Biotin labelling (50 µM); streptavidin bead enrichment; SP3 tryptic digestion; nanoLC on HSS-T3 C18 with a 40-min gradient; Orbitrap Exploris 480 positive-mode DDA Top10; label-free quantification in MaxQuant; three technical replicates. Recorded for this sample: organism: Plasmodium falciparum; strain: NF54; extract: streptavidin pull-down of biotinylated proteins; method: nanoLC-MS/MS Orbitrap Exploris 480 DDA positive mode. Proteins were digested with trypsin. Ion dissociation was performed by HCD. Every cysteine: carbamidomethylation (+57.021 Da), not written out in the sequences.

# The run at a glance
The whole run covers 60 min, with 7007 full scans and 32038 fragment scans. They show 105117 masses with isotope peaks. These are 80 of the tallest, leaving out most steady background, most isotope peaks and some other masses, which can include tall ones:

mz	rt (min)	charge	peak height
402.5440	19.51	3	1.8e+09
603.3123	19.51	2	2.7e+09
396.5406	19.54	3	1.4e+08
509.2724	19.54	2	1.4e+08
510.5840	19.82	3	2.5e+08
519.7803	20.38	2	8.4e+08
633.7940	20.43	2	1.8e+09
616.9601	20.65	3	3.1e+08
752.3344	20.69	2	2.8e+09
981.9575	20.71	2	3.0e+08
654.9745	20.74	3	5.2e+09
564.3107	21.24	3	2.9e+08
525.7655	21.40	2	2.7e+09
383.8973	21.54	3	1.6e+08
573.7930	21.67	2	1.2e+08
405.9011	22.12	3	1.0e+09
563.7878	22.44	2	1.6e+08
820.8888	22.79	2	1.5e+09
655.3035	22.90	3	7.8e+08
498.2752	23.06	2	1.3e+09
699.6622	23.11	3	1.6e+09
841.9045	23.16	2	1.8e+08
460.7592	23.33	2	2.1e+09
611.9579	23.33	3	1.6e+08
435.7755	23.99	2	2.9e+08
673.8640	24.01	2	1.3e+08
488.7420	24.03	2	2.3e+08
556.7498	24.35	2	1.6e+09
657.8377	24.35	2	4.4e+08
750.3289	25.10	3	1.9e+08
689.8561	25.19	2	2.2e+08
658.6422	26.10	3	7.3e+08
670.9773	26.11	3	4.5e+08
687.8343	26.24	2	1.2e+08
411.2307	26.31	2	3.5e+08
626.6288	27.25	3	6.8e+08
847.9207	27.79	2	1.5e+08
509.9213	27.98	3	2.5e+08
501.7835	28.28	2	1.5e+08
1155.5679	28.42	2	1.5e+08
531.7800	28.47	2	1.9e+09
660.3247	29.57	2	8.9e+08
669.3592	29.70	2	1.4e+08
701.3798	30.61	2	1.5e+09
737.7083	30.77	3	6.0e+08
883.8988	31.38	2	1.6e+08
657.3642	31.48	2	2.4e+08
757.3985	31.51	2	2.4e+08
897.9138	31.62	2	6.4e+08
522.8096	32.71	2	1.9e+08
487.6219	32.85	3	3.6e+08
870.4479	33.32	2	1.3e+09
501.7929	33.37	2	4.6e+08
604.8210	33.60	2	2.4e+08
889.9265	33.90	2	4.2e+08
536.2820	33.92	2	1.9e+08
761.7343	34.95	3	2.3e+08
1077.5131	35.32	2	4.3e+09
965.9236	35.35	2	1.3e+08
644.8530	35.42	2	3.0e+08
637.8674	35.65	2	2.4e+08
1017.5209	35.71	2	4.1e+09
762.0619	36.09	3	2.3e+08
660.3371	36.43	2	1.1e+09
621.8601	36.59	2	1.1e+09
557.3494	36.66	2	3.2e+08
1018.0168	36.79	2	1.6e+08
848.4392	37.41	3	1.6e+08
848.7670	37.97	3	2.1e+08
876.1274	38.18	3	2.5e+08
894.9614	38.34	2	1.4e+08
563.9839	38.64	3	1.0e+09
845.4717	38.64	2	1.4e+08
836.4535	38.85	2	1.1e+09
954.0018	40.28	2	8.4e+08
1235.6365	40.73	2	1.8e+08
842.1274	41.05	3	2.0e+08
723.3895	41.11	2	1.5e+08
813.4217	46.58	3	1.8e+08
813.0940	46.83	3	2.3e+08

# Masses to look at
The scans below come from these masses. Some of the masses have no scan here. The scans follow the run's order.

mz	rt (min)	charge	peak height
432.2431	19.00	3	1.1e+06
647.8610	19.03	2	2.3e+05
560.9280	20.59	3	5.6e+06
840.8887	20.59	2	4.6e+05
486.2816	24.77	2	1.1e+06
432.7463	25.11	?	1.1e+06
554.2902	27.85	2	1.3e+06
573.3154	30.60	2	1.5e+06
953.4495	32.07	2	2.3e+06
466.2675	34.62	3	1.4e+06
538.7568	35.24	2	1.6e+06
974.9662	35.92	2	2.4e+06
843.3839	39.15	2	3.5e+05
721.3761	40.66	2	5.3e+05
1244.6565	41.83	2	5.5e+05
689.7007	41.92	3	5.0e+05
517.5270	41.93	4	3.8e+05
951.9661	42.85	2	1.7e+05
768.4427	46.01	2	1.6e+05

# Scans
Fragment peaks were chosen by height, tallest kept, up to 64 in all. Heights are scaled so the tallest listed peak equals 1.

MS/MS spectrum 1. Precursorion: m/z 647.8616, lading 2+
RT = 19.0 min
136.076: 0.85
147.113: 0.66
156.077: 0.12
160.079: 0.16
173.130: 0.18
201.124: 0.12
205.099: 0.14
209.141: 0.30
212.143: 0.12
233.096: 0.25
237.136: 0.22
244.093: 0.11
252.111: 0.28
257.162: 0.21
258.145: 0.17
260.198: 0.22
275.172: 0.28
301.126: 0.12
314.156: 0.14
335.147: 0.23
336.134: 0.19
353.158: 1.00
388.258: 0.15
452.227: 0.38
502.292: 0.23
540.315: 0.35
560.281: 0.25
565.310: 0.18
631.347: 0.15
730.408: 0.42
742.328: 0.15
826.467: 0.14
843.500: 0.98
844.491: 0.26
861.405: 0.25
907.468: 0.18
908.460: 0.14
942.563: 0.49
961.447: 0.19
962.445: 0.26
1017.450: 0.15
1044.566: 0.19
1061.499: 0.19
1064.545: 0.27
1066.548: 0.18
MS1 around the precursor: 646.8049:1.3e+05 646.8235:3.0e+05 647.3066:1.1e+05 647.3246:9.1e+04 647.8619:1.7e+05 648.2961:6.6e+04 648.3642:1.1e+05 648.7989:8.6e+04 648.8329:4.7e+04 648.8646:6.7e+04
Matches:
#1 TNHVIVENIQK - high
Explained peaks: 147.113 y1, 209.141 int. HV-CO, 237.136 int. HV, 244.093 int. EN, 252.111 int. NH, 257.162 y2-H2O, 258.145 y2-NH3, 275.172 y2, 335.147 b3-H2O, 336.134 b3-NH3, 353.158 b3, 388.258 y3, 452.227 b4, 540.315 y9²⁺, 565.310 b5, 631.347 y5, 730.408 y6, 826.467 y7-NH3, 843.500 y7, 907.468 b8, 942.563 y8

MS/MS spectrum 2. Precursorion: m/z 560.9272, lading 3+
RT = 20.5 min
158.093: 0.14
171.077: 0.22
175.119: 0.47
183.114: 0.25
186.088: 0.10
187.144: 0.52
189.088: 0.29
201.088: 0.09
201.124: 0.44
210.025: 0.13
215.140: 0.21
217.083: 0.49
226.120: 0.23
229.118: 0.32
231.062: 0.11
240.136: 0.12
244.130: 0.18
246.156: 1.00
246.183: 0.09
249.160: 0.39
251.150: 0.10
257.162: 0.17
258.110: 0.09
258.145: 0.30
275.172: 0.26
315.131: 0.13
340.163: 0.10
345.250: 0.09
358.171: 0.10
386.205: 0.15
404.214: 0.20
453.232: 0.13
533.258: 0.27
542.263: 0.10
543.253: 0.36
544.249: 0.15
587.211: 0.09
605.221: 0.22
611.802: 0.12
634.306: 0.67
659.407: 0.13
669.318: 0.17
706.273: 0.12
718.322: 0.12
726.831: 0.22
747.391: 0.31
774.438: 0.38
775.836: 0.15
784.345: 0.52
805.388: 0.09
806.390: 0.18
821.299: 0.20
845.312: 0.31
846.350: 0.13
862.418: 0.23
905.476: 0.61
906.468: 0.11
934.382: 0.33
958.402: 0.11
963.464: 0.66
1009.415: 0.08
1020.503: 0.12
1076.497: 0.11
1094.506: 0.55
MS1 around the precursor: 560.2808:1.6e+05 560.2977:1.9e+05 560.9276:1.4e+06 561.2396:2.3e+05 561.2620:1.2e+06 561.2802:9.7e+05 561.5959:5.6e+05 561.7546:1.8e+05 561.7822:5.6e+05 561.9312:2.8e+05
Matches:
#1 IDDDKMTDLTEEQK - high
Explained peaks: 201.124 a2, 229.118 b2, 257.162 y2-H2O, 258.145 y2-NH3, 275.172 y2, 386.205 y3-H2O, 404.214 y3, 533.258 y4, 611.802 y10²⁺, 634.306 y5, 669.318 y11²⁺, 726.831 y12²⁺, 747.391 y6, 775.836 y13-NH3²⁺, 784.345 y13²⁺, 862.418 y7, 934.382 b8, 963.464 y8, 1076.497 y9-H2O, 1094.506 y9
Further peaks fit a co-eluting peptide: TDMDNTVVVK/2 at m/z 561.28, with 217.083 b2, 246.183 y2, 345.250 y3, 659.407 y6, 774.438 y7, 905.476 y8, 1020.503 y9

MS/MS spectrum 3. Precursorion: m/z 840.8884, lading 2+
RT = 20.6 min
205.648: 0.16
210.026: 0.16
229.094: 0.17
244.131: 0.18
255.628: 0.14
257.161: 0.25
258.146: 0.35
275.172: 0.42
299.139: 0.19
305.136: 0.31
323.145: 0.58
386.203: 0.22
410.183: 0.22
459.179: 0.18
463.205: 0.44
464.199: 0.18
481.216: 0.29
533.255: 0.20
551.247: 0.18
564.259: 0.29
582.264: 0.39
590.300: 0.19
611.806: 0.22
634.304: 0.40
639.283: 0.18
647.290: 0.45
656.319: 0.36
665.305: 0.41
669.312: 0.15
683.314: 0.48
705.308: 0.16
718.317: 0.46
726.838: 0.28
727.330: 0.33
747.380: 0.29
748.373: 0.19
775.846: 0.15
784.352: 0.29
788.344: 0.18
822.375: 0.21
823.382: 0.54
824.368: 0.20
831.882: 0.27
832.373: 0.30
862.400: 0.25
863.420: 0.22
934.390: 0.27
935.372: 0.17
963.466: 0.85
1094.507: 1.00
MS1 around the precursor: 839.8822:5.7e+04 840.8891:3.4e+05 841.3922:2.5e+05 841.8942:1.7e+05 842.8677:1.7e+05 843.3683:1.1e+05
Same neutral mass as scan 2, in a different charge state and at about the same time. Recurring here: that scan's y6, y7, y8, y9, y10²⁺, y11²⁺, y12²⁺ and y13²⁺.
Matches:
#1 IDDDKMTDLTEEQK - high
Explained peaks: 244.131 int. DK, 257.161 y2-H2O, 258.146 y2-NH3, 275.172 y2, 386.203 y3-H2O, 410.183 b7²⁺, 459.179 b4, 533.255 y4, 611.806 y10²⁺, 634.304 y5, 639.283 b11²⁺, 669.312 y11²⁺, 718.317 b6, 726.838 y12²⁺, 747.380 y6, 784.352 y13²⁺, 831.882 precursor-H2O²⁺, 832.373 precursor-NH3²⁺, 862.400 y7, 934.390 b8, 963.466 y8, 1094.507 y9

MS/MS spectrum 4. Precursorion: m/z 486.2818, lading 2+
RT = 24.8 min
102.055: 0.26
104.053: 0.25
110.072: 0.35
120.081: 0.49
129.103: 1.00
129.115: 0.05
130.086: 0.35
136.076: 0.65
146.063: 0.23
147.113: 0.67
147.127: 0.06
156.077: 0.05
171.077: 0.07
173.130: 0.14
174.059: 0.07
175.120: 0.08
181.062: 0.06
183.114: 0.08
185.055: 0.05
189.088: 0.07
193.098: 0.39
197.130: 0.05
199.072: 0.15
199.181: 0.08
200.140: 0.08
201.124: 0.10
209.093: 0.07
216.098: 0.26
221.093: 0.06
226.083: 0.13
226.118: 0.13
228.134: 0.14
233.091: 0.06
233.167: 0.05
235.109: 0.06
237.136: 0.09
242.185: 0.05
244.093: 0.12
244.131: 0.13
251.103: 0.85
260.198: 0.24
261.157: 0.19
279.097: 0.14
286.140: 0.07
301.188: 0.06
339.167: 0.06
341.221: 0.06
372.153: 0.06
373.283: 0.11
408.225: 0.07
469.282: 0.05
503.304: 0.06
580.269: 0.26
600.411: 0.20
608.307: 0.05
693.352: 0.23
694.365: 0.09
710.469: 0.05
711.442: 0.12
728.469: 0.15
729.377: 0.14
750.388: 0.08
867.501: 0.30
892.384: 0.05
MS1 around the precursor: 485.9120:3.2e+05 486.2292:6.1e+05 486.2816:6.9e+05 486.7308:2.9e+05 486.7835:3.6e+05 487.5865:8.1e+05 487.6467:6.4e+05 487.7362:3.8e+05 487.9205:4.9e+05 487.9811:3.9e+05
Matches:
#1 NEQLNLIK - high
Explained peaks: 102.055 immonium E, 129.103 y1-H2O, 130.086 y1-NH3, 147.113 y1, 216.098 a2, 226.083 b2-H2O, 242.185 y2-H2O, 244.093 b2, 260.198 y2, 341.221 int. LNL, 372.153 b3, 373.283 y3, 469.282 int. QLNL, 600.411 y5, 711.442 y6-NH3, 728.469 y6

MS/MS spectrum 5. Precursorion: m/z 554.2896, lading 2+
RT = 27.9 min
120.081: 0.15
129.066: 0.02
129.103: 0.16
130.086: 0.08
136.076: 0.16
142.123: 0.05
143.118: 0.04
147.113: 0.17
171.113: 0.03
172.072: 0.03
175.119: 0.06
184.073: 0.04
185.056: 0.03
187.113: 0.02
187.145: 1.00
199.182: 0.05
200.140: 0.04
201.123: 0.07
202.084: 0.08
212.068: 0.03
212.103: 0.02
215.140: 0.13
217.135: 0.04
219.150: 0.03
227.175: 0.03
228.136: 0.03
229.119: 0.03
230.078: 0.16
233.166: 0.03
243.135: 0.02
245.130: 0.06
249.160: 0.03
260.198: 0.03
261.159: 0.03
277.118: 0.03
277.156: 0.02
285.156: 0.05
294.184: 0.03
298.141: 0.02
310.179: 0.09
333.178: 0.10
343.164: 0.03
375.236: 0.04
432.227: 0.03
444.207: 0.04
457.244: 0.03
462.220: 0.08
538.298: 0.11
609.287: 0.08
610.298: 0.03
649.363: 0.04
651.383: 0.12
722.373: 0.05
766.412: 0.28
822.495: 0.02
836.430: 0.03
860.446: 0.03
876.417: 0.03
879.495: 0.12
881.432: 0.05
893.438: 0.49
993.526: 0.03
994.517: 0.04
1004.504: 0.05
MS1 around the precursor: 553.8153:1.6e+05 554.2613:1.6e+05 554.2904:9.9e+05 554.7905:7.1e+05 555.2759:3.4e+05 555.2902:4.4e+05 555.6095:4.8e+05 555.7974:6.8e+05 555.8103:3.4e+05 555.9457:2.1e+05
Matches:
#1 TIGNLFEGEK - high
Explained peaks: 120.081 immonium F, 129.103 y1-H2O, 130.086 y1-NH3, 143.118 int. IG-CO, 147.113 y1, 171.113 int. IG, 172.072 int. GN, 187.145 a2, 200.140 int. NL-CO, 215.140 b2, 228.136 int. NL, 233.166 int. LF-CO, 261.159 int. LF, 277.118 int. FE, 285.156 int. IGN, 333.178 y3, 432.227 int. GNLF, 444.207 y4-H2O, 462.220 y4, 609.287 y5, 722.373 y6, 876.417 y8-NH3, 893.438 y8

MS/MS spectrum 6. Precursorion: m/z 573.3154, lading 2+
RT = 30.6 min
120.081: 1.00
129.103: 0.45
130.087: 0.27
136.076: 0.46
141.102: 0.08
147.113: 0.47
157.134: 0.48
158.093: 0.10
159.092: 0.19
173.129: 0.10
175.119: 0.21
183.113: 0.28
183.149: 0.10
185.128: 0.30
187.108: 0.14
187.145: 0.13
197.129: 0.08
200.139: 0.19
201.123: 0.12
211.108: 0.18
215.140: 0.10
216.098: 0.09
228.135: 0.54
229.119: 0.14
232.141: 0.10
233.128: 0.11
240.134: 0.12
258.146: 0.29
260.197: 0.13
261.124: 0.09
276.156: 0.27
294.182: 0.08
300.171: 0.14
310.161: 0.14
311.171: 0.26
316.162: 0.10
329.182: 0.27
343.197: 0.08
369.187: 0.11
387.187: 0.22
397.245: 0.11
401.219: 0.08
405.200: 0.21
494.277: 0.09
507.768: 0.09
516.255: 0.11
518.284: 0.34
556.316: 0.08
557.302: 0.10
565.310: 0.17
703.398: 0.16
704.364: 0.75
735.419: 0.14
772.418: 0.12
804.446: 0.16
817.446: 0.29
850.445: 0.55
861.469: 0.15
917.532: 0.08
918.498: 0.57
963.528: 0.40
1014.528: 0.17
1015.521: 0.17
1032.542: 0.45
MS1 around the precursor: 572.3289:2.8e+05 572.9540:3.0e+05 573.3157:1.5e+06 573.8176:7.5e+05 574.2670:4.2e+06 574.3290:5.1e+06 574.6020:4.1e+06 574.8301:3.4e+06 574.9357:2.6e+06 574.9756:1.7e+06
Matches:
#1 INTLWLEEK - high
Explained peaks: 129.103 y1-H2O, 130.087 y1-NH3, 147.113 y1, 159.092 immonium W, 187.145 int. TL-CO, 197.129 int. TL-H2O, 200.139 a2, 211.108 b2-NH3, 215.140 int. TL, 216.098 int. NT, 228.135 b2, 258.146 y2-H2O, 276.156 y2, 300.171 int. LW, 311.171 b3-H2O, 329.182 b3, 387.187 y3-H2O, 401.219 int. TLW, 405.200 y3, 507.768 y8-H2O²⁺, 518.284 y4, 704.364 y5, 817.446 y6, 918.498 y7, 1014.528 y8-H2O, 1015.521 y8-NH3, 1032.542 y8

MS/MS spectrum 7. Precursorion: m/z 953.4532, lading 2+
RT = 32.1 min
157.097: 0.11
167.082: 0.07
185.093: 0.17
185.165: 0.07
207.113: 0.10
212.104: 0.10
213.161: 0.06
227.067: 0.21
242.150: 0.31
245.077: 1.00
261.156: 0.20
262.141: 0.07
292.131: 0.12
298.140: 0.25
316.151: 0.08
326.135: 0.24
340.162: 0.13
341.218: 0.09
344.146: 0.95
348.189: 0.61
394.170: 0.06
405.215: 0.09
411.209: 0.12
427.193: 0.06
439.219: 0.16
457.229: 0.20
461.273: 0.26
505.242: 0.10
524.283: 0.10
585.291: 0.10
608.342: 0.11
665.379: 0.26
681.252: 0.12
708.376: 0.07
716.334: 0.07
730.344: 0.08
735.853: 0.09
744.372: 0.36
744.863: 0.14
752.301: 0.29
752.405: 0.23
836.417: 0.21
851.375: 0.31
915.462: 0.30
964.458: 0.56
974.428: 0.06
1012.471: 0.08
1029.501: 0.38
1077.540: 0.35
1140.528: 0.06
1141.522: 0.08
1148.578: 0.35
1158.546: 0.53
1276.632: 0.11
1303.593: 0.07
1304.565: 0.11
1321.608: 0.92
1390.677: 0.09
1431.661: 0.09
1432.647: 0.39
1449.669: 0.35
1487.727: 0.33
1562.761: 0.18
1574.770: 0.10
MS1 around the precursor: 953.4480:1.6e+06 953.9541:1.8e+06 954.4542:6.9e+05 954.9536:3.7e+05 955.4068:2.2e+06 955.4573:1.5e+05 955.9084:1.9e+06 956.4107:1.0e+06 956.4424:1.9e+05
Matches:
#1 EDVLQYENYSGFISNK - high
Explained peaks: 185.165 int. VL-CO, 213.161 int. VL, 227.067 b2-H2O, 242.150 int. LQ, 245.077 b2, 261.156 y2, 292.131 int. QY, 316.151 a3, 326.135 b3-H2O, 341.218 int. VLQ, 344.146 b3, 348.189 y3, 405.215 int. LQY, 439.219 b4-H2O, 457.229 b4, 461.273 y4, 585.291 b5, 608.342 y5, 716.334 y12-H2O²⁺, 730.344 b6-H2O, 915.462 y8, 1012.471 y9-NH3, 1029.501 y9, 1140.528 y10-H2O, 1141.522 y10-NH3, 1158.546 y10, 1303.593 y11-H2O, 1321.608 y11, 1431.661 y12-H2O, 1432.647 y12-NH3, 1449.669 y12, 1562.761 y13
Further peaks fit a co-eluting peptide: FSPSPNQAIIVSCGWDK/2 at m/z 953.47, with 262.141 y2, 505.242 y4, 752.301 y6, 851.375 y7, 964.458 y8, 1077.540 y9, 1148.578 y10, 1276.632 y11, 1390.677 y12, 1487.727 y13, 1574.770 y14

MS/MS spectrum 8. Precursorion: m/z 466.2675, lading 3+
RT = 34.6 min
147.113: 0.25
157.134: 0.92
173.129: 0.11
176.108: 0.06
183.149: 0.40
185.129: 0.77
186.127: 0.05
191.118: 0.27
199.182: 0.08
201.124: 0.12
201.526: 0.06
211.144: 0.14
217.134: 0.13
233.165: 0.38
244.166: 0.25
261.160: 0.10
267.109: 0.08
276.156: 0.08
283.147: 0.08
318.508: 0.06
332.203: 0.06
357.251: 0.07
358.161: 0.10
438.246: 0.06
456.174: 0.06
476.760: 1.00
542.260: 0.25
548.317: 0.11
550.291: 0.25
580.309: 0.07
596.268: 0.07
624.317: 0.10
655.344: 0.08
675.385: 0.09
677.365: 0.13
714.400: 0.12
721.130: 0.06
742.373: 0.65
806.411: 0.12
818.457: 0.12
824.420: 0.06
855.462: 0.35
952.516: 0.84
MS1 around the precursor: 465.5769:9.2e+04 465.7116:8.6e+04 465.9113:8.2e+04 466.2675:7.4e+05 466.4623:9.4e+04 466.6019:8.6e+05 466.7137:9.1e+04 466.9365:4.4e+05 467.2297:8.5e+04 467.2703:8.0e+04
Matches:
#1 IAIFPLSLHEEK - high
Explained peaks: 147.113 y1, 157.134 a2, 173.129 int. LS-CO, 183.149 int. PL-CO, 185.129 b2, 201.124 int. LS, 211.144 int. PL, 233.165 int. IF-CO, 261.160 int. IF, 267.109 int. HE, 276.156 y2, 476.760 y8²⁺, 542.260 y4, 548.317 int. PLSLH, 550.291 y9²⁺, 655.344 y5, 677.365 int. PLSLHE, 742.373 y6, 855.462 y7, 952.516 y8

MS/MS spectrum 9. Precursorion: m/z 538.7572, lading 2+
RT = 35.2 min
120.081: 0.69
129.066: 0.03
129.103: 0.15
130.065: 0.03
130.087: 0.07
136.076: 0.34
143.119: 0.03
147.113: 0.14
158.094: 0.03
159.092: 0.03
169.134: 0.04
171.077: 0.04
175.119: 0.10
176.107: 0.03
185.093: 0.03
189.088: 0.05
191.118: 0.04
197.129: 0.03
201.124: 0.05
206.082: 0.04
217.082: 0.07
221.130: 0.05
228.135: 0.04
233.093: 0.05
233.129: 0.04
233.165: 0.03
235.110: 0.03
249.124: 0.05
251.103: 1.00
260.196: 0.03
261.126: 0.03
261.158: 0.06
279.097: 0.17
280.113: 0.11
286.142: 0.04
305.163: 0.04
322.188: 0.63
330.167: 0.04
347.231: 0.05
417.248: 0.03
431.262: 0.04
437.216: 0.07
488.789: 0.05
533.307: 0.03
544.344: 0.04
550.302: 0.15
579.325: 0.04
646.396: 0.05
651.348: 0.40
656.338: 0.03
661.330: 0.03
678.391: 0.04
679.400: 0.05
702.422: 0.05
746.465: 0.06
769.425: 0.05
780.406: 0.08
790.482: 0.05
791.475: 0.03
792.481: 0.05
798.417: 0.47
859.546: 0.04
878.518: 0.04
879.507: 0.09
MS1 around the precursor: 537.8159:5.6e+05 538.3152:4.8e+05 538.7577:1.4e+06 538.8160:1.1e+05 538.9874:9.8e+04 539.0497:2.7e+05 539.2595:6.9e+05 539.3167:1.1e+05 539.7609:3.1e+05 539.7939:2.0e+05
Matches:
#1 DYFTLDFR - high
Explained peaks: 120.081 immonium F, 136.076 immonium Y, 158.094 y1-NH3, 175.119 y1, 221.130 int. FT-CO, 249.124 int. FT, 251.103 a2, 279.097 b2, 305.163 y2-NH3, 322.188 y2, 330.167 int. TLD, 437.216 y3, 550.302 y4, 651.348 y5, 780.406 y6-H2O, 798.417 y6

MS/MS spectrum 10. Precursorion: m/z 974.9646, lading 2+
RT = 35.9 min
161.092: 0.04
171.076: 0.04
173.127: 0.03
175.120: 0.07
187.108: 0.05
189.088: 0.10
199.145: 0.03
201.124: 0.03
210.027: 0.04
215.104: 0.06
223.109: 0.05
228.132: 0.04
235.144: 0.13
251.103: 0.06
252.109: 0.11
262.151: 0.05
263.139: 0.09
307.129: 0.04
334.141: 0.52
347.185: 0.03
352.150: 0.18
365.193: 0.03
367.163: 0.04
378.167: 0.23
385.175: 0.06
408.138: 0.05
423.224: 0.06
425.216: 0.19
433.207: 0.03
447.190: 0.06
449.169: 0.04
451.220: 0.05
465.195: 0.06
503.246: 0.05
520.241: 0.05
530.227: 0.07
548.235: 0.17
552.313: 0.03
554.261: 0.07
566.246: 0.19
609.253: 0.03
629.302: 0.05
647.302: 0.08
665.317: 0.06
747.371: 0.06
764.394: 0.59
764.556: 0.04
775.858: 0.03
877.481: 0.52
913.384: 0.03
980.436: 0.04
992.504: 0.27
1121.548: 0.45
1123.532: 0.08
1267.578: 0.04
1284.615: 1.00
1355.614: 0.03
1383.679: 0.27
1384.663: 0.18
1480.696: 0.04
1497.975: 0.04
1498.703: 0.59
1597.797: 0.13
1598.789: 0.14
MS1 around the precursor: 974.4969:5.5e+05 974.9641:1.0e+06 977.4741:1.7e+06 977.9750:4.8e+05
Matches:
#1 TSYVDVYEDLPLEYSR - high
Explained peaks: 161.092 a2, 171.076 b2-H2O, 175.120 y1, 187.108 int. VD-CO, 189.088 b2, 215.104 int. VD, 223.109 int. SY-CO, 235.144 int. YV-CO, 251.103 int. SY, 262.151 y2, 263.139 int. YV, 334.141 b3-H2O, 352.150 b3, 378.167 int. YVD, 408.138 int. YED, 423.224 a4, 425.216 y3, 433.207 b4-H2O, 451.220 b4, 465.195 int. SYVD, 548.235 b5-H2O, 554.261 y4, 566.246 b5, 647.302 b6-H2O, 665.317 b6, 747.371 y6-NH3, 764.394 y6, 877.481 y7, 992.504 y8, 1121.548 y9, 1267.578 y10-NH3, 1284.615 y10, 1383.679 y11, 1480.696 y12-H2O, 1498.703 y12, 1597.797 y13, 1598.789 y13 M+1

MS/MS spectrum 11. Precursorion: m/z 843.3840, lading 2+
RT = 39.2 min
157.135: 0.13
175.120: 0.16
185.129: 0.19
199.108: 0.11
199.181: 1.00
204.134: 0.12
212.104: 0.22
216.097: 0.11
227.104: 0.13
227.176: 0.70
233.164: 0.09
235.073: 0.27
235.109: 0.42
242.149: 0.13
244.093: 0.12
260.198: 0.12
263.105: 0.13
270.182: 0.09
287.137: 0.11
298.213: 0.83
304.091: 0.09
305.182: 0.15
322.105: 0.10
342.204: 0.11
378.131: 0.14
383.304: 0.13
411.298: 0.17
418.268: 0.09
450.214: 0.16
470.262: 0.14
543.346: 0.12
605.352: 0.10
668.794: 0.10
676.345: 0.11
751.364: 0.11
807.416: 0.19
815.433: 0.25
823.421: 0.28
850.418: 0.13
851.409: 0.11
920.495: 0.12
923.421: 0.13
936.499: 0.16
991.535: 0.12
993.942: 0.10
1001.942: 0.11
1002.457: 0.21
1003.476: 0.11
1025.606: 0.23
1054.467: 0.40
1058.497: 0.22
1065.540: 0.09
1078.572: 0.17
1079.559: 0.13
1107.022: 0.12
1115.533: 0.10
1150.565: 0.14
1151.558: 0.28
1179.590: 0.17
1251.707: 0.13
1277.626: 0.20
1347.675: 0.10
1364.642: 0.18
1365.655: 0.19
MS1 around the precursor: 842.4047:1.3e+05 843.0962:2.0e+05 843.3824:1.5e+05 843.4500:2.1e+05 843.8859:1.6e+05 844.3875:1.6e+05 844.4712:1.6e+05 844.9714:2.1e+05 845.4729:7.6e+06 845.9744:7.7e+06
Matches:
#1 DFDENEIFEEITGK - high
Explained peaks: 204.134 y2, 235.109 a2, 263.105 b2, 305.182 y3, 378.131 b3, 418.268 y4, 676.345 y6, 823.421 y7, 936.499 y8, 1065.540 y9, 1179.590 y10

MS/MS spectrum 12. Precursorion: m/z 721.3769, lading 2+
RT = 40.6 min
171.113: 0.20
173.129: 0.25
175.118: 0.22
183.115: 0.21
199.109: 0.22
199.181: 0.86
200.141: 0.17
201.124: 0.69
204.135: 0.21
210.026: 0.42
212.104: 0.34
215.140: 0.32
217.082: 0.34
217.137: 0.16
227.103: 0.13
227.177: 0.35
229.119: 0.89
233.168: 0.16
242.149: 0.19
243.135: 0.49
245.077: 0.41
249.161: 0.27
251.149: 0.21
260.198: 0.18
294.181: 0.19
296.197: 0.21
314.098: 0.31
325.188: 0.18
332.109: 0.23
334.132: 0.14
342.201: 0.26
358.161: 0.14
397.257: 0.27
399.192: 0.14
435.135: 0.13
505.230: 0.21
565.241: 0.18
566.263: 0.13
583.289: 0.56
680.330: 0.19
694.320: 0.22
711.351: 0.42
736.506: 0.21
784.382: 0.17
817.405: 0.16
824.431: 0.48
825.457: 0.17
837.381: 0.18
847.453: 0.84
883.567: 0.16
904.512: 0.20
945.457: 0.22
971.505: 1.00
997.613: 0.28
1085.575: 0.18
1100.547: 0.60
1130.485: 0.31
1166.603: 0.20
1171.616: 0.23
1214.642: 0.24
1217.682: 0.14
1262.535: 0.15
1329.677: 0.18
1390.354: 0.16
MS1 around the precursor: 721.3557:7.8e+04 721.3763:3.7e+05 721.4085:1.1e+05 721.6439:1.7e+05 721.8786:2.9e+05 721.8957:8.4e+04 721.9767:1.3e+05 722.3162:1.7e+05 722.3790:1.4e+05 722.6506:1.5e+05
Matches:
#1 LDIEFLQCYIK - high
Explained peaks: 201.124 a2, 229.119 b2, 260.198 y2, 342.201 b3, 358.161 int. DIE, 505.230 int. DIEF, 565.241 int. LQCY, 566.263 y4-NH3, 583.289 y4, 694.320 y5-NH3, 711.351 y5, 824.431 y6, 971.505 y7, 1100.547 y8

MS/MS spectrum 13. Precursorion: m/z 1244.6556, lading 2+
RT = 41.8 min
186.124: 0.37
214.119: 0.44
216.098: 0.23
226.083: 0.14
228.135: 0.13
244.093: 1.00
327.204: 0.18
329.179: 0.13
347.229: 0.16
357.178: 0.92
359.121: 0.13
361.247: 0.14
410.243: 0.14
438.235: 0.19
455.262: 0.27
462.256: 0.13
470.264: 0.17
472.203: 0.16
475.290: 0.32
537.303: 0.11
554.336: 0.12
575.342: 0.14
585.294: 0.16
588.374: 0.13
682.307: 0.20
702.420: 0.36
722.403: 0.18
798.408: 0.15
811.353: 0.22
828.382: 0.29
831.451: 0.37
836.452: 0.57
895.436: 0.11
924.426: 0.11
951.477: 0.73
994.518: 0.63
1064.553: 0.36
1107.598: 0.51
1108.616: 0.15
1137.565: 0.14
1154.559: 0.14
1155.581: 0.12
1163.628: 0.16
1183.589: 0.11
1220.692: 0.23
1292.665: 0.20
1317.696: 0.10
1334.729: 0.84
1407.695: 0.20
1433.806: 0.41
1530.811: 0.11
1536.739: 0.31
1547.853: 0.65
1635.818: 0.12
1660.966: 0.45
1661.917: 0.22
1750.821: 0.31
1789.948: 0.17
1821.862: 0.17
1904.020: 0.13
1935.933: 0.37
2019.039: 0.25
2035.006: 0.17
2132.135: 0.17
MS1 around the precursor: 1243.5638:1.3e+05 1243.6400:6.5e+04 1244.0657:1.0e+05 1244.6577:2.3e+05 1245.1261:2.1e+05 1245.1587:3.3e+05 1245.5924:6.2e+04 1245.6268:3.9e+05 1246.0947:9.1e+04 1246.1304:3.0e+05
Matches:
#1 NEILDNELNVNLLYENINTIK - high
Explained peaks: 186.124 int. NV-CO, 214.119 int. NV, 216.098 a2, 226.083 b2-H2O, 228.135 int. LN, 244.093 b2, 327.204 int. LNV, 329.179 a3, 357.178 b3, 359.121 int. DNE, 361.247 y3, 470.264 b4, 472.203 int. LDNE, 475.290 y4, 585.294 b5, 588.374 y5, 682.307 b6-NH3, 702.420 y6, 811.353 b7-NH3, 828.382 b7, 831.451 y7, 924.426 b8-NH3, 994.518 y8, 1107.598 y9, 1137.565 b10-NH3, 1154.559 b10, 1220.692 y10, 1317.696 y11-NH3, 1334.729 y11, 1433.806 y12, 1530.811 y13-NH3, 1547.853 y13, 1789.948 y15, 1904.020 y16, 2019.039 y17, 2132.135 y18

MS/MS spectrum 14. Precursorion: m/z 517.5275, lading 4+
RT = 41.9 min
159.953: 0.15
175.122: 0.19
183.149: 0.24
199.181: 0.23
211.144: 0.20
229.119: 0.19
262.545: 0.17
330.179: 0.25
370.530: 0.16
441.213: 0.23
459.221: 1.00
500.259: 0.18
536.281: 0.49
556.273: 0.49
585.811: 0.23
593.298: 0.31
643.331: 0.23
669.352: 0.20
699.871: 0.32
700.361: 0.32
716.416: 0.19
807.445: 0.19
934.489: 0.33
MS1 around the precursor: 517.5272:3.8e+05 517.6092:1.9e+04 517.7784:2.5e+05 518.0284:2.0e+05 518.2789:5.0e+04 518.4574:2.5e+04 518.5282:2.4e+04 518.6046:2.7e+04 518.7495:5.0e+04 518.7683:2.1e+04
Matches:
#1 KGSGEPLIDVHDLISDMIK - high
Explained peaks: 183.149 int. PL-CO, 211.144 int. PL, 229.119 int. ID, 330.179 b4, 441.213 b5-H2O, 459.221 b5, 536.281 y9²⁺, 556.273 b6, 585.811 y10²⁺, 593.298 y5, 643.331 y11²⁺, 669.352 b7, 699.871 y12²⁺, 934.489 y8

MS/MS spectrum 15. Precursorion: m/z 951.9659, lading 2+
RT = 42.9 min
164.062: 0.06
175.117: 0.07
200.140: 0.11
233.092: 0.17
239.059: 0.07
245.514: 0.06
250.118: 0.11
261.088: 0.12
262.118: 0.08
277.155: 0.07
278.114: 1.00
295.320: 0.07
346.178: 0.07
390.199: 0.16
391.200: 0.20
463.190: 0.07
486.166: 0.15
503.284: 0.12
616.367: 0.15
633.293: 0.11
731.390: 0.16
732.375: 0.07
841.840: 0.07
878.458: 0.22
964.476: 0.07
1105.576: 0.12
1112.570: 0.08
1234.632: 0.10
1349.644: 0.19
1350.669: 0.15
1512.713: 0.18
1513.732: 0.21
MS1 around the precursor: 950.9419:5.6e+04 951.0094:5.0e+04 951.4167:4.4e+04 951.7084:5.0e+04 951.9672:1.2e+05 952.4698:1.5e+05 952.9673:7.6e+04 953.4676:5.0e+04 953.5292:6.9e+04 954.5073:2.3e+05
Matches:
#1 YNIYDENLFDLLNEK - high
Explained peaks: 250.118 a2, 261.088 b2-NH3, 277.155 int. IY, 278.114 b2, 390.199 y3, 391.200 b3, 503.284 y4, 616.367 y5, 731.390 y6, 878.458 y7, 1105.576 y9, 1234.632 y10, 1349.644 y11, 1512.713 y12, 1513.732 b12

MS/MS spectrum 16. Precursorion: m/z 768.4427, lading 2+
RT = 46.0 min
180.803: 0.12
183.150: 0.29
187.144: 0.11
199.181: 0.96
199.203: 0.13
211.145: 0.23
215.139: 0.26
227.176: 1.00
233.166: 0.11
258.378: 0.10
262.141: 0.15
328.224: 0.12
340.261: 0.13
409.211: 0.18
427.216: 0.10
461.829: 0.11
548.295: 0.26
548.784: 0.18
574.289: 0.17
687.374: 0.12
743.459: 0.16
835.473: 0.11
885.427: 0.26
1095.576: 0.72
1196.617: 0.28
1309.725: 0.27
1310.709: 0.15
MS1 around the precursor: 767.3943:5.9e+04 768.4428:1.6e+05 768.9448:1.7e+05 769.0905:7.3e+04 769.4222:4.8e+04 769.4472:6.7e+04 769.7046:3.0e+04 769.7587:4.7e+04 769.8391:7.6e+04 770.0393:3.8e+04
Matches:
#1 IILTPISEFIFDK - high
Explained peaks: 183.150 int. PI-CO, 187.144 int. LT-CO, 199.181 a2, 211.145 int. PI, 215.139 int. LT, 227.176 b2, 262.141 y2, 328.224 int. ILT, 340.261 b3, 409.211 y3, 548.295 y9²⁺, 574.289 int. PISEF, 687.374 int. PISEFI, 885.427 y7, 1095.576 y9, 1196.617 y10, 1309.725 y11

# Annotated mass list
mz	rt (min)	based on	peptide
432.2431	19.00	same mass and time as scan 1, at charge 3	TNHVIVENIQK
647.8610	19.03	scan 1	TNHVIVENIQK
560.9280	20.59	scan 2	IDDDKMTDLTEEQK
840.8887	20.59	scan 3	IDDDKMTDLTEEQK
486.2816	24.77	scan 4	NEQLNLIK
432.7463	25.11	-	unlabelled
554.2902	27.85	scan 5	TIGNLFEGEK
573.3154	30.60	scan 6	INTLWLEEK
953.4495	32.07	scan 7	EDVLQYENYSGFISNK
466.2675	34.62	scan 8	IAIFPLSLHEEK
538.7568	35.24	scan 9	DYFTLDFR
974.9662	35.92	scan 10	TSYVDVYEDLPLEYSR
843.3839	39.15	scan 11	DFDENEIFEEITGK
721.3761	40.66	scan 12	LDIEFLQCYIK
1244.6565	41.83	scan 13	NEILDNELNVNLLYENINTIK
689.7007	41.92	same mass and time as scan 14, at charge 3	KGSGEPLIDVHDLISDMIK
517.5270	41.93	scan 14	KGSGEPLIDVHDLISDMIK
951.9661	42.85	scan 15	YNIYDENLFDLLNEK
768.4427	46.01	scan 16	IILTPISEFIFDK